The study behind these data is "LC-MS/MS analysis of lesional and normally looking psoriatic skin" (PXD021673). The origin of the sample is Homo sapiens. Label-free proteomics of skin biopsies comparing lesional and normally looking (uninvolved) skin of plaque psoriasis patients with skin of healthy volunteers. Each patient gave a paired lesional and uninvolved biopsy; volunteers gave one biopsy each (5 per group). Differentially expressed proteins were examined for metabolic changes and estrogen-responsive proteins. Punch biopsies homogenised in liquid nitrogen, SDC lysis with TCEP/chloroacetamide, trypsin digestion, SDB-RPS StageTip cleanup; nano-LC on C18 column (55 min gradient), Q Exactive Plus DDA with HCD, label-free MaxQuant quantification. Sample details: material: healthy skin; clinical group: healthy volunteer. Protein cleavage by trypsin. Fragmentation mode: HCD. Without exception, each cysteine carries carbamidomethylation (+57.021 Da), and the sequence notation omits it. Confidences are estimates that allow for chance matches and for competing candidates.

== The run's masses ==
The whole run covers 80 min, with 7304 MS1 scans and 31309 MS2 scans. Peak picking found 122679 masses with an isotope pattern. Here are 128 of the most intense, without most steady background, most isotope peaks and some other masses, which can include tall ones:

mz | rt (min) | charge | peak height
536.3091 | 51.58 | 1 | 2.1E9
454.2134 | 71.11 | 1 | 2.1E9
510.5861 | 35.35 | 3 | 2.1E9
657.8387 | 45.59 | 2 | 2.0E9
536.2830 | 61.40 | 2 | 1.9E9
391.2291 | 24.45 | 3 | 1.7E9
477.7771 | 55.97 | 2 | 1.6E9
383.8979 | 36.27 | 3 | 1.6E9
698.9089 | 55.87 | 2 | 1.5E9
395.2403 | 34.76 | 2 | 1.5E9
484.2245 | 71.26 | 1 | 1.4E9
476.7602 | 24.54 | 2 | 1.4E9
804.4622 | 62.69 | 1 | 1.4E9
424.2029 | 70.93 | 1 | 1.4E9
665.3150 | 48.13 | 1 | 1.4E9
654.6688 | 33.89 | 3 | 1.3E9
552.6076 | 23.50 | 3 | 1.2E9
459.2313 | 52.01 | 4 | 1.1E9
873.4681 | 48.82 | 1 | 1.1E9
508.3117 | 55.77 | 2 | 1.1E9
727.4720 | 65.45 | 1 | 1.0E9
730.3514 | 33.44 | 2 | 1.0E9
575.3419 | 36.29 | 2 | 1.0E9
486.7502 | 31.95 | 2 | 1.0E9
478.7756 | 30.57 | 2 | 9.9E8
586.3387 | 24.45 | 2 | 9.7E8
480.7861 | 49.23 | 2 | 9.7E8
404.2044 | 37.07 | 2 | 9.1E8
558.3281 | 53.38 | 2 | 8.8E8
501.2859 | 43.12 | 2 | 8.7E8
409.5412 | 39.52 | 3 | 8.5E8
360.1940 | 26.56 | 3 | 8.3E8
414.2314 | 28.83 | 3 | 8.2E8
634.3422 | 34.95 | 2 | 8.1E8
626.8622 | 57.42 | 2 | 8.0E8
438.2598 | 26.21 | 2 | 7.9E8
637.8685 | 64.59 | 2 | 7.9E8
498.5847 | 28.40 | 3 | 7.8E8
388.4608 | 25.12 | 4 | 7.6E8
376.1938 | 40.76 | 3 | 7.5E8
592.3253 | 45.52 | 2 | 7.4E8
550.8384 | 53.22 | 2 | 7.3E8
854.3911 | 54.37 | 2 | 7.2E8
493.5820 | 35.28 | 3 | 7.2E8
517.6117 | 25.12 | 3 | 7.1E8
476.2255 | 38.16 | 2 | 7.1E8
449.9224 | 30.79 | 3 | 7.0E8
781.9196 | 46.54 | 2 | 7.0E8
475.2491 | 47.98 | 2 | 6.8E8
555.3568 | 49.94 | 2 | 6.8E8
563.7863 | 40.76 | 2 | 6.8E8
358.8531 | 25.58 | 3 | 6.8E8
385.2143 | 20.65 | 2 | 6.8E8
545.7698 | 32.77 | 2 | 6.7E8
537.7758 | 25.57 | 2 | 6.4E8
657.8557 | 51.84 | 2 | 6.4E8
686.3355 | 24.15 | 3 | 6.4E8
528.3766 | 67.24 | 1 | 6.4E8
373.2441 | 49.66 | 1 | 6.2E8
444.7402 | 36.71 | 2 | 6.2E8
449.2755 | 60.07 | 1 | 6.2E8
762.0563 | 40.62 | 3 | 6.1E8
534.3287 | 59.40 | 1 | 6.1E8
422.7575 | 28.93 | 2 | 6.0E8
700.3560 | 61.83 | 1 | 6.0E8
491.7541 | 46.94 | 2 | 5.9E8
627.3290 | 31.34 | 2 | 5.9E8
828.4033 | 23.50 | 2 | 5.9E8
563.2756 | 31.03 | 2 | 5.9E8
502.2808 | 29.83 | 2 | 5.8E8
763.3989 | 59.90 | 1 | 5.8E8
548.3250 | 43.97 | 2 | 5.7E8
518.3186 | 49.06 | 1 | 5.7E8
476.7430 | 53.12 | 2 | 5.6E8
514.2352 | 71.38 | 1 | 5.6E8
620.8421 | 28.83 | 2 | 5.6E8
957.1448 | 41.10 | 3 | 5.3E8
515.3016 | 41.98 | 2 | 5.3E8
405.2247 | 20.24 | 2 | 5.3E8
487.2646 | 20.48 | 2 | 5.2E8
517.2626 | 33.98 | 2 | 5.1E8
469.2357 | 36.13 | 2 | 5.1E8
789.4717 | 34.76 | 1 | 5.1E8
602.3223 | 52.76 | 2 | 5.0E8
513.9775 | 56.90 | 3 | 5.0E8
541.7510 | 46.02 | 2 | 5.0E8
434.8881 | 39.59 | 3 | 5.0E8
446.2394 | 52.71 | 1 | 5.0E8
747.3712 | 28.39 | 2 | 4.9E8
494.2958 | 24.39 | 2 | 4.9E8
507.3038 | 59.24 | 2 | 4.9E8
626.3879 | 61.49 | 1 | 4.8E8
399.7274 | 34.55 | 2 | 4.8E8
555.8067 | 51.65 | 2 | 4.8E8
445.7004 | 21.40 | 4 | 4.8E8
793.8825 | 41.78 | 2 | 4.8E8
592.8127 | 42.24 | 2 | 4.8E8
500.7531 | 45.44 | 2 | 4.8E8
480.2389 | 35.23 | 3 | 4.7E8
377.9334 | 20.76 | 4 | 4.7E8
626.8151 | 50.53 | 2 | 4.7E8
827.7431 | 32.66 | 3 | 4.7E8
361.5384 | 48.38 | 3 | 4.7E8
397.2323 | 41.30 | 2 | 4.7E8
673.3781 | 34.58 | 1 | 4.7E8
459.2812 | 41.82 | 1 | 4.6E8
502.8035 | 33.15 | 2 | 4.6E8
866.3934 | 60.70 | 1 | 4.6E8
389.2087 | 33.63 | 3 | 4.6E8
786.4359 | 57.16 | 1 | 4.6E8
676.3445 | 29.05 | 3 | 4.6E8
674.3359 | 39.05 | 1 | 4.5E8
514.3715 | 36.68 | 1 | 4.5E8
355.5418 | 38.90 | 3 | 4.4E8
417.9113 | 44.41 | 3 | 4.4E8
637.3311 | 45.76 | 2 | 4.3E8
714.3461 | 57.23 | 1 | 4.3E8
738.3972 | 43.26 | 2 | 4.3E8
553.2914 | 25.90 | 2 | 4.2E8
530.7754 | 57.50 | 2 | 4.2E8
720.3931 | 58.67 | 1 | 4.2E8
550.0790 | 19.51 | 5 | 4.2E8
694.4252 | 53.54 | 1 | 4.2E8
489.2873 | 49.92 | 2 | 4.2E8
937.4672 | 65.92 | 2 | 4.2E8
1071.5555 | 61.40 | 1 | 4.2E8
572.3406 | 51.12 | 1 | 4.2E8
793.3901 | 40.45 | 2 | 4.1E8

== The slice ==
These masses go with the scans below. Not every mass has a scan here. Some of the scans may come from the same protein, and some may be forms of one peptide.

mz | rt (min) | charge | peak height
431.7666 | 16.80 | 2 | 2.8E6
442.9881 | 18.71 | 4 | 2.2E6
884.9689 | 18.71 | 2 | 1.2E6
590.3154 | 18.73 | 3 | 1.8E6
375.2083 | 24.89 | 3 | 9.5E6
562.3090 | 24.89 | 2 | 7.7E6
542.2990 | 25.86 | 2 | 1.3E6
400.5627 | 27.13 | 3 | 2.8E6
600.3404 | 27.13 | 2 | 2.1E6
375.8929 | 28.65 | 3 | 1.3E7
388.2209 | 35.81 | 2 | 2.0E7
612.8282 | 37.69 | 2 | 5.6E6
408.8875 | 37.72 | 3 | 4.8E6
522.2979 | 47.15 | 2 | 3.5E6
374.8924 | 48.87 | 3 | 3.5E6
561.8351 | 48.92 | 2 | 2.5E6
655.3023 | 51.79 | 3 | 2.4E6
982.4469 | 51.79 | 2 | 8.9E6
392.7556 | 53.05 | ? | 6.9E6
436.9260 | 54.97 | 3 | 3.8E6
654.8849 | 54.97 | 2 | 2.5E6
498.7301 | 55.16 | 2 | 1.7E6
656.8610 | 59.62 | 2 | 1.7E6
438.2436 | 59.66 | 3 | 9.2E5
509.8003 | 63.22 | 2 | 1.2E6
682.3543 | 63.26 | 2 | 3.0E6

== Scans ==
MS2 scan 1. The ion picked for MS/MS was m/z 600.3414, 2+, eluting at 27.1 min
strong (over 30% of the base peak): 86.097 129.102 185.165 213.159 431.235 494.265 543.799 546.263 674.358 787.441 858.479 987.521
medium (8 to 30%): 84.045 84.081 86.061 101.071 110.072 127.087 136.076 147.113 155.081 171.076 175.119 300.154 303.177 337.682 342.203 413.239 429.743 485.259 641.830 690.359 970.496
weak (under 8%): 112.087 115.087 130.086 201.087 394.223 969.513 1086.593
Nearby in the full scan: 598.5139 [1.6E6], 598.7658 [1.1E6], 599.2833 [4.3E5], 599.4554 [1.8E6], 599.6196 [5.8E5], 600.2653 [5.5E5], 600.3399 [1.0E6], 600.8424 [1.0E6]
Marked peaks:
y1+ +R 175.119
y2+ +Q 303.177
y3+ +Q 431.235
y4+ +D 546.263
y5+ +K 674.358
y5++ 337.682
y6+ +L 787.441
y6++ 394.223
y7+ +A 858.479
y7++ 429.743
y8+ +E 987.521
y8++ 494.265
y9+ +V 1086.593
y9++ 543.799
b2+ +IV 213.159
b3+ +E 342.203
b4+ +A 413.239
y8-H2O+ 969.513
y8-NH3+ 970.496
y8-H2O++ 485.259
a2+ 185.165
int(EA) 201.087
int(VEA) 300.154
imm E-H2O 84.045
imm K-NH3 84.081
imm L/I 86.097
imm Q 101.071
imm R-NH3 112.087
Candidates, best first:
#1 IVEALKDQQR | secure

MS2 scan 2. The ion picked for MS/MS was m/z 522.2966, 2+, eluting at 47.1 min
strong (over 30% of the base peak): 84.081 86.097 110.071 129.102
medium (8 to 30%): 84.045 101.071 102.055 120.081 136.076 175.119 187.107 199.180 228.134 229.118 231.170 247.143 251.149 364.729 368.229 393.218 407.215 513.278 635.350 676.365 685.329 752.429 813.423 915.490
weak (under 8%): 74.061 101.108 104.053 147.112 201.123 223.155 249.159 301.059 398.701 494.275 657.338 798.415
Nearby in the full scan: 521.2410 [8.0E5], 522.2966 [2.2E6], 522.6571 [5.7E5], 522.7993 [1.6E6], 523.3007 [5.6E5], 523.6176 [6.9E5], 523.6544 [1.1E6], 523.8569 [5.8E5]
Marked peaks:
y2+ +LV 231.170
y3+ +H 368.229
y7+ 752.429
y8+ +Y 915.490
b6+ 676.365
b7+ +H 813.423
b7++ 407.215
b7-NH3++ 398.701
a1+ 101.108
int(LH-CO) 223.155
int(LH) 251.149
imm E-H2O 84.045
imm K-NH3 84.081
imm L/I 86.097
imm E 102.055
imm H 110.071
imm Y 136.076
Candidates, best first:
#1 KYAAELHLV | probable

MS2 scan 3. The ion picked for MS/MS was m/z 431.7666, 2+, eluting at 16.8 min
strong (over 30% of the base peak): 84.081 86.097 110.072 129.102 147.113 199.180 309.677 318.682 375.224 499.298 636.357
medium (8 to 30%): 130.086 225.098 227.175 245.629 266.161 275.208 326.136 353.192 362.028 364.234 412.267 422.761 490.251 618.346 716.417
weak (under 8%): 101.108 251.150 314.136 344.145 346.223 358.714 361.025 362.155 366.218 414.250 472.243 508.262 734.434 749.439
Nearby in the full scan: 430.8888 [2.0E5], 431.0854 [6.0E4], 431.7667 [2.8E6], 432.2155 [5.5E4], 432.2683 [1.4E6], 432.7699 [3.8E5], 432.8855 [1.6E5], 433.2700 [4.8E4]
Marked peaks:
y1+ +K 147.113
y2+ +K 275.208
y3+ +H 412.267
y4+ +S 499.298
y5+ +H 636.357
y5++ 318.682
y6+ +L 749.439
y6++ 375.224
b2+ +LL 227.175
b3+ +H 364.234
b6+ +SHK 716.417
b6++ 358.714
y1-H2O+ 129.102
y1-NH3+ 130.086
y5-H2O+ 618.346
y5-H2O++ 309.677
y6-H2O++ 366.218
b3-H2O+ 346.223
a2+ 199.180
precursor-H2O++ 422.761
int(HS) 225.098
int(LH) 251.150
int(HK) 266.161
int(HSH-H2O) 344.145
int(SHK) 353.192
int(HSH) 362.155
int(HSHK) 490.251
imm K-NH3 84.081
imm L/I 86.097
imm K 101.108
imm H 110.072
Candidates, best first:
#1 LLHSHKK | secure

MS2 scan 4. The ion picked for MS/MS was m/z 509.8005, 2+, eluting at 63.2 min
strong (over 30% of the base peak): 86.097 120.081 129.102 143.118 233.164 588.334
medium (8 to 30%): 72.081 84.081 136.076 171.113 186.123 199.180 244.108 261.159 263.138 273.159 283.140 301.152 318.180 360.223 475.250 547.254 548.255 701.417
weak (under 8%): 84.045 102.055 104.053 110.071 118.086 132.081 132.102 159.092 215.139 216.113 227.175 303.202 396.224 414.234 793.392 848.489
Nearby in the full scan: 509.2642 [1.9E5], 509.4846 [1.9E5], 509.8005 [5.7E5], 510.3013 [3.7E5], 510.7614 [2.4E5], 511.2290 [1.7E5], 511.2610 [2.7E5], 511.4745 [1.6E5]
Marked peaks:
y1+ +V 118.086
y3+ +KG 303.202
y4+ +G 360.223
y5+ +D 475.250
y6+ +I 588.334
y7+ +I 701.417
y8+ +F 848.489
b2+ +GL 171.113
b3+ +F 318.180
b8-NH3++ 414.234
a2+ 143.118
int(GK) 186.123
int(II-CO) 199.180
int(II) 227.175
int(LF-CO) 233.164
int(LF) 261.159
int(DGK) 301.152
imm V 72.081
imm K-NH3 84.081
imm L/I 86.097
imm F 120.081
Candidates, best first:
#1 GLFIIDGKGV | secure

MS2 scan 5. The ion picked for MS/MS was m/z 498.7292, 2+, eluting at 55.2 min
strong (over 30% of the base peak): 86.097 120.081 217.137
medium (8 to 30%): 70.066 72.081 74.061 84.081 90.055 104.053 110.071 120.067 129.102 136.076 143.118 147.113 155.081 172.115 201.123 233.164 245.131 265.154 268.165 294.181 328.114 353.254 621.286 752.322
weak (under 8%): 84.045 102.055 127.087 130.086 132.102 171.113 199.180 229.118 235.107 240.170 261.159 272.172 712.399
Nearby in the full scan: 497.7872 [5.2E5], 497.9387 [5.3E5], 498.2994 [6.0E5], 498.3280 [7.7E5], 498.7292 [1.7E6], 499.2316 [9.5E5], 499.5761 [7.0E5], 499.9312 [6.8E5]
Marked peaks:
y1+ +K 147.113
y2+ +F 294.181
y5+ +PDD 621.286
y6+ +M 752.322
b2+ +ML 245.131
y1-H2O+ 129.102
y1-NH3+ 130.086
a2+ 217.137
int(PDD) 328.114
imm P 70.066
imm K-NH3 84.081
imm L/I 86.097
imm M 104.053
imm F 120.081
Candidates, best first:
#1 MLMPDDFK | secure

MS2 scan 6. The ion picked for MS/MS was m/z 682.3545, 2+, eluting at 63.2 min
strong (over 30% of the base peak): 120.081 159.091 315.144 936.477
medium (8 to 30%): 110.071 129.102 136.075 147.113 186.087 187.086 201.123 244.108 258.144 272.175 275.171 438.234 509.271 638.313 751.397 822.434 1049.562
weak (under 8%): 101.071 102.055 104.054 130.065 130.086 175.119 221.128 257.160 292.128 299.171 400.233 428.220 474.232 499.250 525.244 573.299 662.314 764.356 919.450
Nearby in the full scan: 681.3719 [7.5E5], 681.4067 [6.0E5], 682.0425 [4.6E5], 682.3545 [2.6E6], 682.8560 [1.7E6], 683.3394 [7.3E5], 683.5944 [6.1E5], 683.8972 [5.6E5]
Marked peaks:
y1+ +K 147.113
y2+ +Q 275.171
y3+ +Y 438.234
y4+ +A 509.271
y5+ +E 638.313
y6+ +L 751.397
y7+ +A 822.434
y8+ +N 936.477
y9+ +I 1049.562
b3+ +AGW 315.144
y1-H2O+ 129.102
y1-NH3+ 130.086
y2-H2O+ 257.160
y2-NH3+ 258.144
y8-NH3+ 919.450
b5-NH3+ 525.244
a2+ 101.071
int(NA) 186.087
int(GW) 244.108
int(YQ) 292.128
int(INA) 299.171
imm E 102.055
imm Y 136.075
imm W 159.091
Candidates, best first:
#1 AGWINALEAYQK | secure

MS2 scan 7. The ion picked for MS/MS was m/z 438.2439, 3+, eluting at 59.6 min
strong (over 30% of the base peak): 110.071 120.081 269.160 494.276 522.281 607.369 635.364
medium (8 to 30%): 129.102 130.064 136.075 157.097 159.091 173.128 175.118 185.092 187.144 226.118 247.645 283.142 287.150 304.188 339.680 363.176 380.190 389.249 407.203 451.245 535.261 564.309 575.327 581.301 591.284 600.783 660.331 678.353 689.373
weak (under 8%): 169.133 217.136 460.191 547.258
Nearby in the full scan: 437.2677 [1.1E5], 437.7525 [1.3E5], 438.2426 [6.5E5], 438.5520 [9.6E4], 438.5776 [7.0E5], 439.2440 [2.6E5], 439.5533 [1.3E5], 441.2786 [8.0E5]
Marked peaks:
y2+ +HI 269.160
y5+ +SPQ 581.301
y6+ +P 678.353
y6++ 339.680
b3+ +FRF 451.245
b4+ +A 522.281
b5+ +L 635.364
y3-NH3+ 380.190
b2-NH3+ 287.150
a5+ 607.369
int(PS-CO) 157.097
int(PS) 185.092
int(PQ) 226.118
int(PQH) 363.176
int(PSPQH) 547.258
imm H 110.071
imm F 120.081
Candidates, best first:
#1 FRFALPSPQHI | secure

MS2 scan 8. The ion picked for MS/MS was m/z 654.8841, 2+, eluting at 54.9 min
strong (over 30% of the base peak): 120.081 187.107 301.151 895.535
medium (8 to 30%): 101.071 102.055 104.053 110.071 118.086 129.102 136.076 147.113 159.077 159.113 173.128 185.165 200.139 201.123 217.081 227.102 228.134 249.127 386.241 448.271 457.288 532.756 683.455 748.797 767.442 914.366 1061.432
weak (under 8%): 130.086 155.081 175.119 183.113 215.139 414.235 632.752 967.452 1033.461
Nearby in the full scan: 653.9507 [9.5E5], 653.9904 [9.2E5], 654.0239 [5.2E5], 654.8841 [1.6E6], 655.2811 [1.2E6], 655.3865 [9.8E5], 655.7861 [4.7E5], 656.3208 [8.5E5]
Marked peaks:
y1+ +K 147.113
y4+ +PGR 457.288
y6+ +LL 683.455
y8+ +PD 895.535
y8++ 448.271
b2+ +SV 187.107
b3+ +N 301.151
b4+ +I 414.235
y1-H2O+ 129.102
y1-NH3+ 130.086
a2+ 159.113
a4+ 386.241
int(PG) 155.081
int(NI-CO) 200.139
int(NI) 228.134
Candidates, best first:
#1 SVNIPDLLPGRK | secure

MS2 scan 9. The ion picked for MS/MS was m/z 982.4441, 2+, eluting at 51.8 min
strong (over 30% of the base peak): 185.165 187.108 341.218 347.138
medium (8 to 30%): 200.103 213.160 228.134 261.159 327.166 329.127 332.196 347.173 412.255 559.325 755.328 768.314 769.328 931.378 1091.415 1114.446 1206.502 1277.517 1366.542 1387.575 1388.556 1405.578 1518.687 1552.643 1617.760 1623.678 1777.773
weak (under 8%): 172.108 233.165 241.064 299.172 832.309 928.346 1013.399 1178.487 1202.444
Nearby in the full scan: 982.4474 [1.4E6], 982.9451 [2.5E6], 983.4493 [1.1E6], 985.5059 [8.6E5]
Marked peaks:
y2+ +PA 187.108
y3+ +C 347.138
y7+ 769.328
y9+ +DE 1013.399
y10+ +T 1114.446
y11+ +Y 1277.517
y12+ +Q 1405.578
y13+ +F 1552.643
y14+ +A 1623.678
b2+ +LV 213.160
b3+ +Q 341.218
b4+ +A 412.255
b5+ +F 559.325
b13+ 1518.687
b14+ +V 1617.760
b15+ +C 1777.773
y3-H2O+ 329.127
y12-NH3+ 1388.556
y13-NH3++ 768.314
a2+ 185.165
int(QA-CO) 172.108
int(QA) 200.103
int(VQ) 228.134
int(VQA) 299.172
int(QAF) 347.173
Candidates, best first:
#1 LVQAFQYTDEHGEVCPA | secure

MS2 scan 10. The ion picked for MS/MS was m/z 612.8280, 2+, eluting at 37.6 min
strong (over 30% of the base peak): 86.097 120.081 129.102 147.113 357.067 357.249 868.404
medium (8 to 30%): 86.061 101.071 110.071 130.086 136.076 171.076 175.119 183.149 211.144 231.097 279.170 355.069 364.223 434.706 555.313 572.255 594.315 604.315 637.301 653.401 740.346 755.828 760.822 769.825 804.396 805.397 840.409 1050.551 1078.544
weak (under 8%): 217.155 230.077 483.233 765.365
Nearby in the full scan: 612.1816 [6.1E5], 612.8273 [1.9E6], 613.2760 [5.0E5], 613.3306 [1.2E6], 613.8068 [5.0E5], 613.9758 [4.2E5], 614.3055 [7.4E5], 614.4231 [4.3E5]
Marked peaks:
y1+ +K 147.113
y3+ +PL 357.249
y6+ +PAQ 653.401
y9++ +NWR 555.313
b2+ +DN 230.077
b4+ +WR 572.255
b6+ +PA 740.346
b7+ +Q 868.404
b7++ 434.706
b8++ +P 483.233
b9+ +L 1078.544
y1-H2O+ 129.102
y1-NH3+ 130.086
a7+ 840.409
a9+ 1050.551
precursor-NH3++ 604.315
int(PL-CO) 183.149
int(PL) 211.144
imm L/I 86.097
imm Q 101.071
Candidates, best first:
#1 DNWRPAQPLK | secure

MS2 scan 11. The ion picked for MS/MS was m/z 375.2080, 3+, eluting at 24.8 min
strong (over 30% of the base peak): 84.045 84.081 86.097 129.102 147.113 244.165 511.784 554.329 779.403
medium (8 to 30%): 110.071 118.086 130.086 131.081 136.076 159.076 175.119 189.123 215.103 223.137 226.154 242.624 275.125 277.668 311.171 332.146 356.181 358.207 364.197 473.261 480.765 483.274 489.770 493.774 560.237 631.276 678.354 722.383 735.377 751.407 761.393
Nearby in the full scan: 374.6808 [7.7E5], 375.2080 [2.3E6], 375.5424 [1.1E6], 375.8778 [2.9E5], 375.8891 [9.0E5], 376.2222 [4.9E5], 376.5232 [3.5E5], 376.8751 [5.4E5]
Marked peaks:
y1+ +K 147.113
y2+ +P 244.165
y8++ 483.274
y9++ +G 511.784
b2+ +TG 159.076
b6+ 678.354
b7+ +T 779.403
y1-H2O+ 129.102
y1-NH3+ 130.086
y2-H2O+ 226.154
b7-H2O+ 761.393
a2+ 131.081
a7+ 751.407
imm K-NH3 84.081
imm Y 136.076
Candidates, best first:
#1 TGYRVTTTPK | secure

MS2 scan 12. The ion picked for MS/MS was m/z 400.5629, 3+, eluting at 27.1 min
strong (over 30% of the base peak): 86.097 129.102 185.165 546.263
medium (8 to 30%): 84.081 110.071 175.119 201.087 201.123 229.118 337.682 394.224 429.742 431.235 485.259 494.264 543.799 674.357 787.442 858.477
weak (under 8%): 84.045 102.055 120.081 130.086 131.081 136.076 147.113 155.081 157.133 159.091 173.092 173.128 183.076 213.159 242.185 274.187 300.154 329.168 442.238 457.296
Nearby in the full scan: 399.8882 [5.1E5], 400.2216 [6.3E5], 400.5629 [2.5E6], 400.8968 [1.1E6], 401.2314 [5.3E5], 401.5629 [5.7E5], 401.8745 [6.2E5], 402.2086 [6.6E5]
Same neutral mass as scan 1, at another charge and at about the same time. Recurring here: scan 1's y5+, y5++, y6+, y6++, y7+, y7++, y8++ and y9++.
Marked peaks:
y1+ +R 175.119
y3+ +QQ 431.235
y4+ +D 546.263
y5+ +K 674.357
y5++ 337.682
y6+ +L 787.442
y6++ 394.224
y7+ +A 858.477
y7++ 429.742
y8++ +E 494.264
y9++ +V 543.799
b2+ +IV 213.159
y5-NH3++ 329.168
y8-H2O++ 485.259
a2+ 185.165
int(EA-CO) 173.092
int(EA-H2O) 183.076
int(EA) 201.087
int(VE-CO) 201.123
int(VE) 229.118
int(LK) 242.185
int(VEA) 300.154
imm E-H2O 84.045
imm K-NH3 84.081
imm L/I 86.097
imm E 102.055
Candidates, best first:
#1 IVEALKDQQR | secure

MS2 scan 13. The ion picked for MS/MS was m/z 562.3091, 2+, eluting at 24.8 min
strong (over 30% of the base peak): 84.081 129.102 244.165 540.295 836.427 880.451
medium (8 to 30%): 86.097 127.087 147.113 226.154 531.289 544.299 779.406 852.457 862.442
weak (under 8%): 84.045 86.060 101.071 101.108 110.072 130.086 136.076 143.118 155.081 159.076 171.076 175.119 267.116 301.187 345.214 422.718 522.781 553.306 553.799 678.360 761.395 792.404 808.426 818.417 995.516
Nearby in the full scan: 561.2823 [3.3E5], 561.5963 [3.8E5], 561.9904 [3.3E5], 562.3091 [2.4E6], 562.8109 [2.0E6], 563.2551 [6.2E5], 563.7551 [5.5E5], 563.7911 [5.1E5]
Same neutral mass as scan 11, in a different charge state and at about the same time. The peaks in common include scan 11's b2+, b6+, b7+, y1+ and y2+.
Marked peaks:
y1+ +K 147.113
y2+ +P 244.165
y3+ +T 345.214
b2+ +TG 159.076
b6+ 678.360
b7+ +T 779.406
b8+ +T 880.451
y1-H2O+ 129.102
y1-NH3+ 130.086
y2-H2O+ 226.154
b7-H2O+ 761.395
b8-H2O+ 862.442
a8+ 852.457
precursor-H2O++ 553.306
precursor-NH3++ 553.799
imm K-NH3 84.081
imm K 101.108
imm Y 136.076
Candidates, best first:
#1 TGYRVTTTPK | secure

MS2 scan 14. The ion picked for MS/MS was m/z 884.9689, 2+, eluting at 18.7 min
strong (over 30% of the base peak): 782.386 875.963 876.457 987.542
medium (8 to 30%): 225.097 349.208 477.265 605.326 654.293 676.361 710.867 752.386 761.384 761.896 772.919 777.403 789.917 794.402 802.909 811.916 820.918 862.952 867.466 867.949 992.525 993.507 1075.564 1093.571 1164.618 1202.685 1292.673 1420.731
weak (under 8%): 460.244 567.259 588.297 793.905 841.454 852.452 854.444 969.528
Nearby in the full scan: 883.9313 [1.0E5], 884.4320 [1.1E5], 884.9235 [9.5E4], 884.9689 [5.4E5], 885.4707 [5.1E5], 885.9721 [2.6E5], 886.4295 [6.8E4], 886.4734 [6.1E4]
Marked peaks:
y3+ +TTK 349.208
y4+ +Q 477.265
y5+ +Q 605.326
y6+ +A 676.361
y7+ +T 777.403
y9+ +PL 987.542
y11+ +SK 1202.685
y14++ +GRE 772.919
y15++ +H 841.454
b2+ +SH 225.097
b5+ +GRE 567.259
b6+ +S 654.293
b7+ +K 782.386
b9+ +PL 992.525
b10+ +T 1093.571
b11+ +A 1164.618
b12+ +Q 1292.673
b13+ +Q 1420.731
b13++ 710.867
b14++ +T 761.384
b15++ +T 811.916
y4-NH3+ 460.244
y5-NH3+ 588.297
y9-H2O+ 969.528
b10-H2O+ 1075.564
b14-H2O++ 752.386
b15-H2O++ 802.909
precursor-H2O++ 875.963
precursor-NH3++ 876.457
Candidates, best first:
#1 SHGRESKPLTAQQTTK | secure

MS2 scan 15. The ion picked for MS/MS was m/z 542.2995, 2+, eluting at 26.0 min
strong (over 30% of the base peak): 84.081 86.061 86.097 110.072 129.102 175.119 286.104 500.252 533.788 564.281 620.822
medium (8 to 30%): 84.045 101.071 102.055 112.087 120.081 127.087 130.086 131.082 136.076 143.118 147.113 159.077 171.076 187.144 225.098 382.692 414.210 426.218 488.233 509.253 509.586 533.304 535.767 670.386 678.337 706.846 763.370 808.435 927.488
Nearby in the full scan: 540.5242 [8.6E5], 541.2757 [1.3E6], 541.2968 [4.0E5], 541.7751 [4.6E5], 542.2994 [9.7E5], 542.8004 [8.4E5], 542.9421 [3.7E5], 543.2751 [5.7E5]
Marked peaks:
y1+ +R 175.119
y6+ 670.386
y8+ +EQ 927.488
b3+ +REQ 414.210
b7+ 808.435
precursor-NH3++ 533.788
imm E-H2O 84.045
imm L/I 86.097
imm Q 101.071
imm E 102.055
imm R-NH3 112.087
Candidates, best first:
#1 REQPPSLTR | secure

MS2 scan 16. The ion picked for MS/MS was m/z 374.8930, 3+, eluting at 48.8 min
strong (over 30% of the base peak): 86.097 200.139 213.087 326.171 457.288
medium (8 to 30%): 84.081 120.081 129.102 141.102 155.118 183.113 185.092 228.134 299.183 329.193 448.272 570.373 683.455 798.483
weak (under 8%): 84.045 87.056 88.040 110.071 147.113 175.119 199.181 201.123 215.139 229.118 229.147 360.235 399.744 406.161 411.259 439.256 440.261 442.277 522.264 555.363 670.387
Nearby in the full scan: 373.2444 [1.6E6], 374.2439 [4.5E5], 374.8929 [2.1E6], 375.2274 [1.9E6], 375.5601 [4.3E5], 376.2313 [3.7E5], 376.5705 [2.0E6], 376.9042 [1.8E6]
Relative to scan 8, this peptide measures about 186.10 Da lighter. The peaks in common include scan 8's y1+, y4+, y6+ and y8++. Shifted by that mass: that scan's b4+ to 228.134 (b2+ here).
Marked peaks:
y1+ +K 147.113
y3+ +GR 360.235
y4+ +P 457.288
y4++ 229.147
y5+ +L 570.373
y6+ +L 683.455
y7+ +D 798.483
y7++ 399.744
y8++ +P 448.272
y8+++ 299.183
b2+ +NI 228.134
y1-H2O+ 129.102
y4-NH3+ 440.261
a1+ 87.056
a2+ 200.139
int(PD-CO) 185.092
int(DL-CO) 201.123
int(PD) 213.087
int(DL) 229.118
int(IPD) 326.171
int(IPDL) 439.256
imm K-NH3 84.081
imm L/I 86.097
imm D 88.040
Candidates, best first:
#1 NIPDLLPGRK | secure

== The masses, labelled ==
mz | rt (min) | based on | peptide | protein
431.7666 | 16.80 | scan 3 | LLHSHKK | CNDP2
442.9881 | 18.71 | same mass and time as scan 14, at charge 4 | SHGRESKPLTAQQTTK | FN1
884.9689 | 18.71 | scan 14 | SHGRESKPLTAQQTTK | FN1
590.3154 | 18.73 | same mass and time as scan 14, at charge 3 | SHGRESKPLTAQQTTK | FN1
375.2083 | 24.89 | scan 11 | TGYRVTTTPK | FN1
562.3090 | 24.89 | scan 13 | TGYRVTTTPK | FN1
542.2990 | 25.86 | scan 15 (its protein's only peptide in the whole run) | REQPPSLTR | F12 (rests on one peptide)
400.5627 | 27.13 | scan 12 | IVEALKDQQR | FN1
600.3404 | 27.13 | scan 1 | IVEALKDQQR | FN1
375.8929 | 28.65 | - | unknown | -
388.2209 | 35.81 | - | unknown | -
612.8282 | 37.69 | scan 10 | DNWRPAQPLK | CA2
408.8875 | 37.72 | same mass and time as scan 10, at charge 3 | DNWRPAQPLK | CA2
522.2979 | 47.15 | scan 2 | KYAAELHLV | CA2 (or a close relative)
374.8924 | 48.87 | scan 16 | NIPDLLPGRK | FN1
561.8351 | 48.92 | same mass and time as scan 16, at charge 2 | NIPDLLPGRK | FN1
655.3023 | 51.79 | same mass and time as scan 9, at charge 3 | LVQAFQYTDEHGEVCPA | PRDX2
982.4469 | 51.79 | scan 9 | LVQAFQYTDEHGEVCPA | PRDX2
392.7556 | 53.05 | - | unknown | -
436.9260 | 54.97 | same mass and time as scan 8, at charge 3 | SVNIPDLLPGRK | FN1
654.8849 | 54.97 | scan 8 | SVNIPDLLPGRK | FN1
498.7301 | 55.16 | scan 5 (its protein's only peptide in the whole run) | MLMPDDFK | PIP4K2A (or a close relative) (rests on one peptide)
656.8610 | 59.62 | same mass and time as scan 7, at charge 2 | FRFALPSPQHI | CYB5R3
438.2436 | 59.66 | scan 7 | FRFALPSPQHI | CYB5R3
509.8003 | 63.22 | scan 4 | GLFIIDGKGV | PRDX2
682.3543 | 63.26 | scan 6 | AGWINALEAYQK | CNDP2

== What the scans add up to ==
- Scans 1, 8, 11, 12, 13, 14 and 16: 5 peptides of Fibronectin (FN1, P02751). These scans cover residues 774-785, 981-996, 1661-1670 and 2262-2271 of its 2477 residues.
- Scans 2 and 10: 2 peptides of Carbonic anhydrase 2 (CA2, P00918). These scans cover residues 113-121 and 242-251 of its 260 residues. 1 of the peptides could also come from a close relative.
- Scans 3 and 6: 2 peptides of Cytosolic non-specific dipeptidase (CNDP2, Q96KP4). These scans cover residues 138-149 and 296-302 of its 475 residues.
- Scans 4 and 9: 2 peptides of Peroxiredoxin-2 (PRDX2, P32119). These scans cover residues 128-137 and 158-174 of its 198 residues.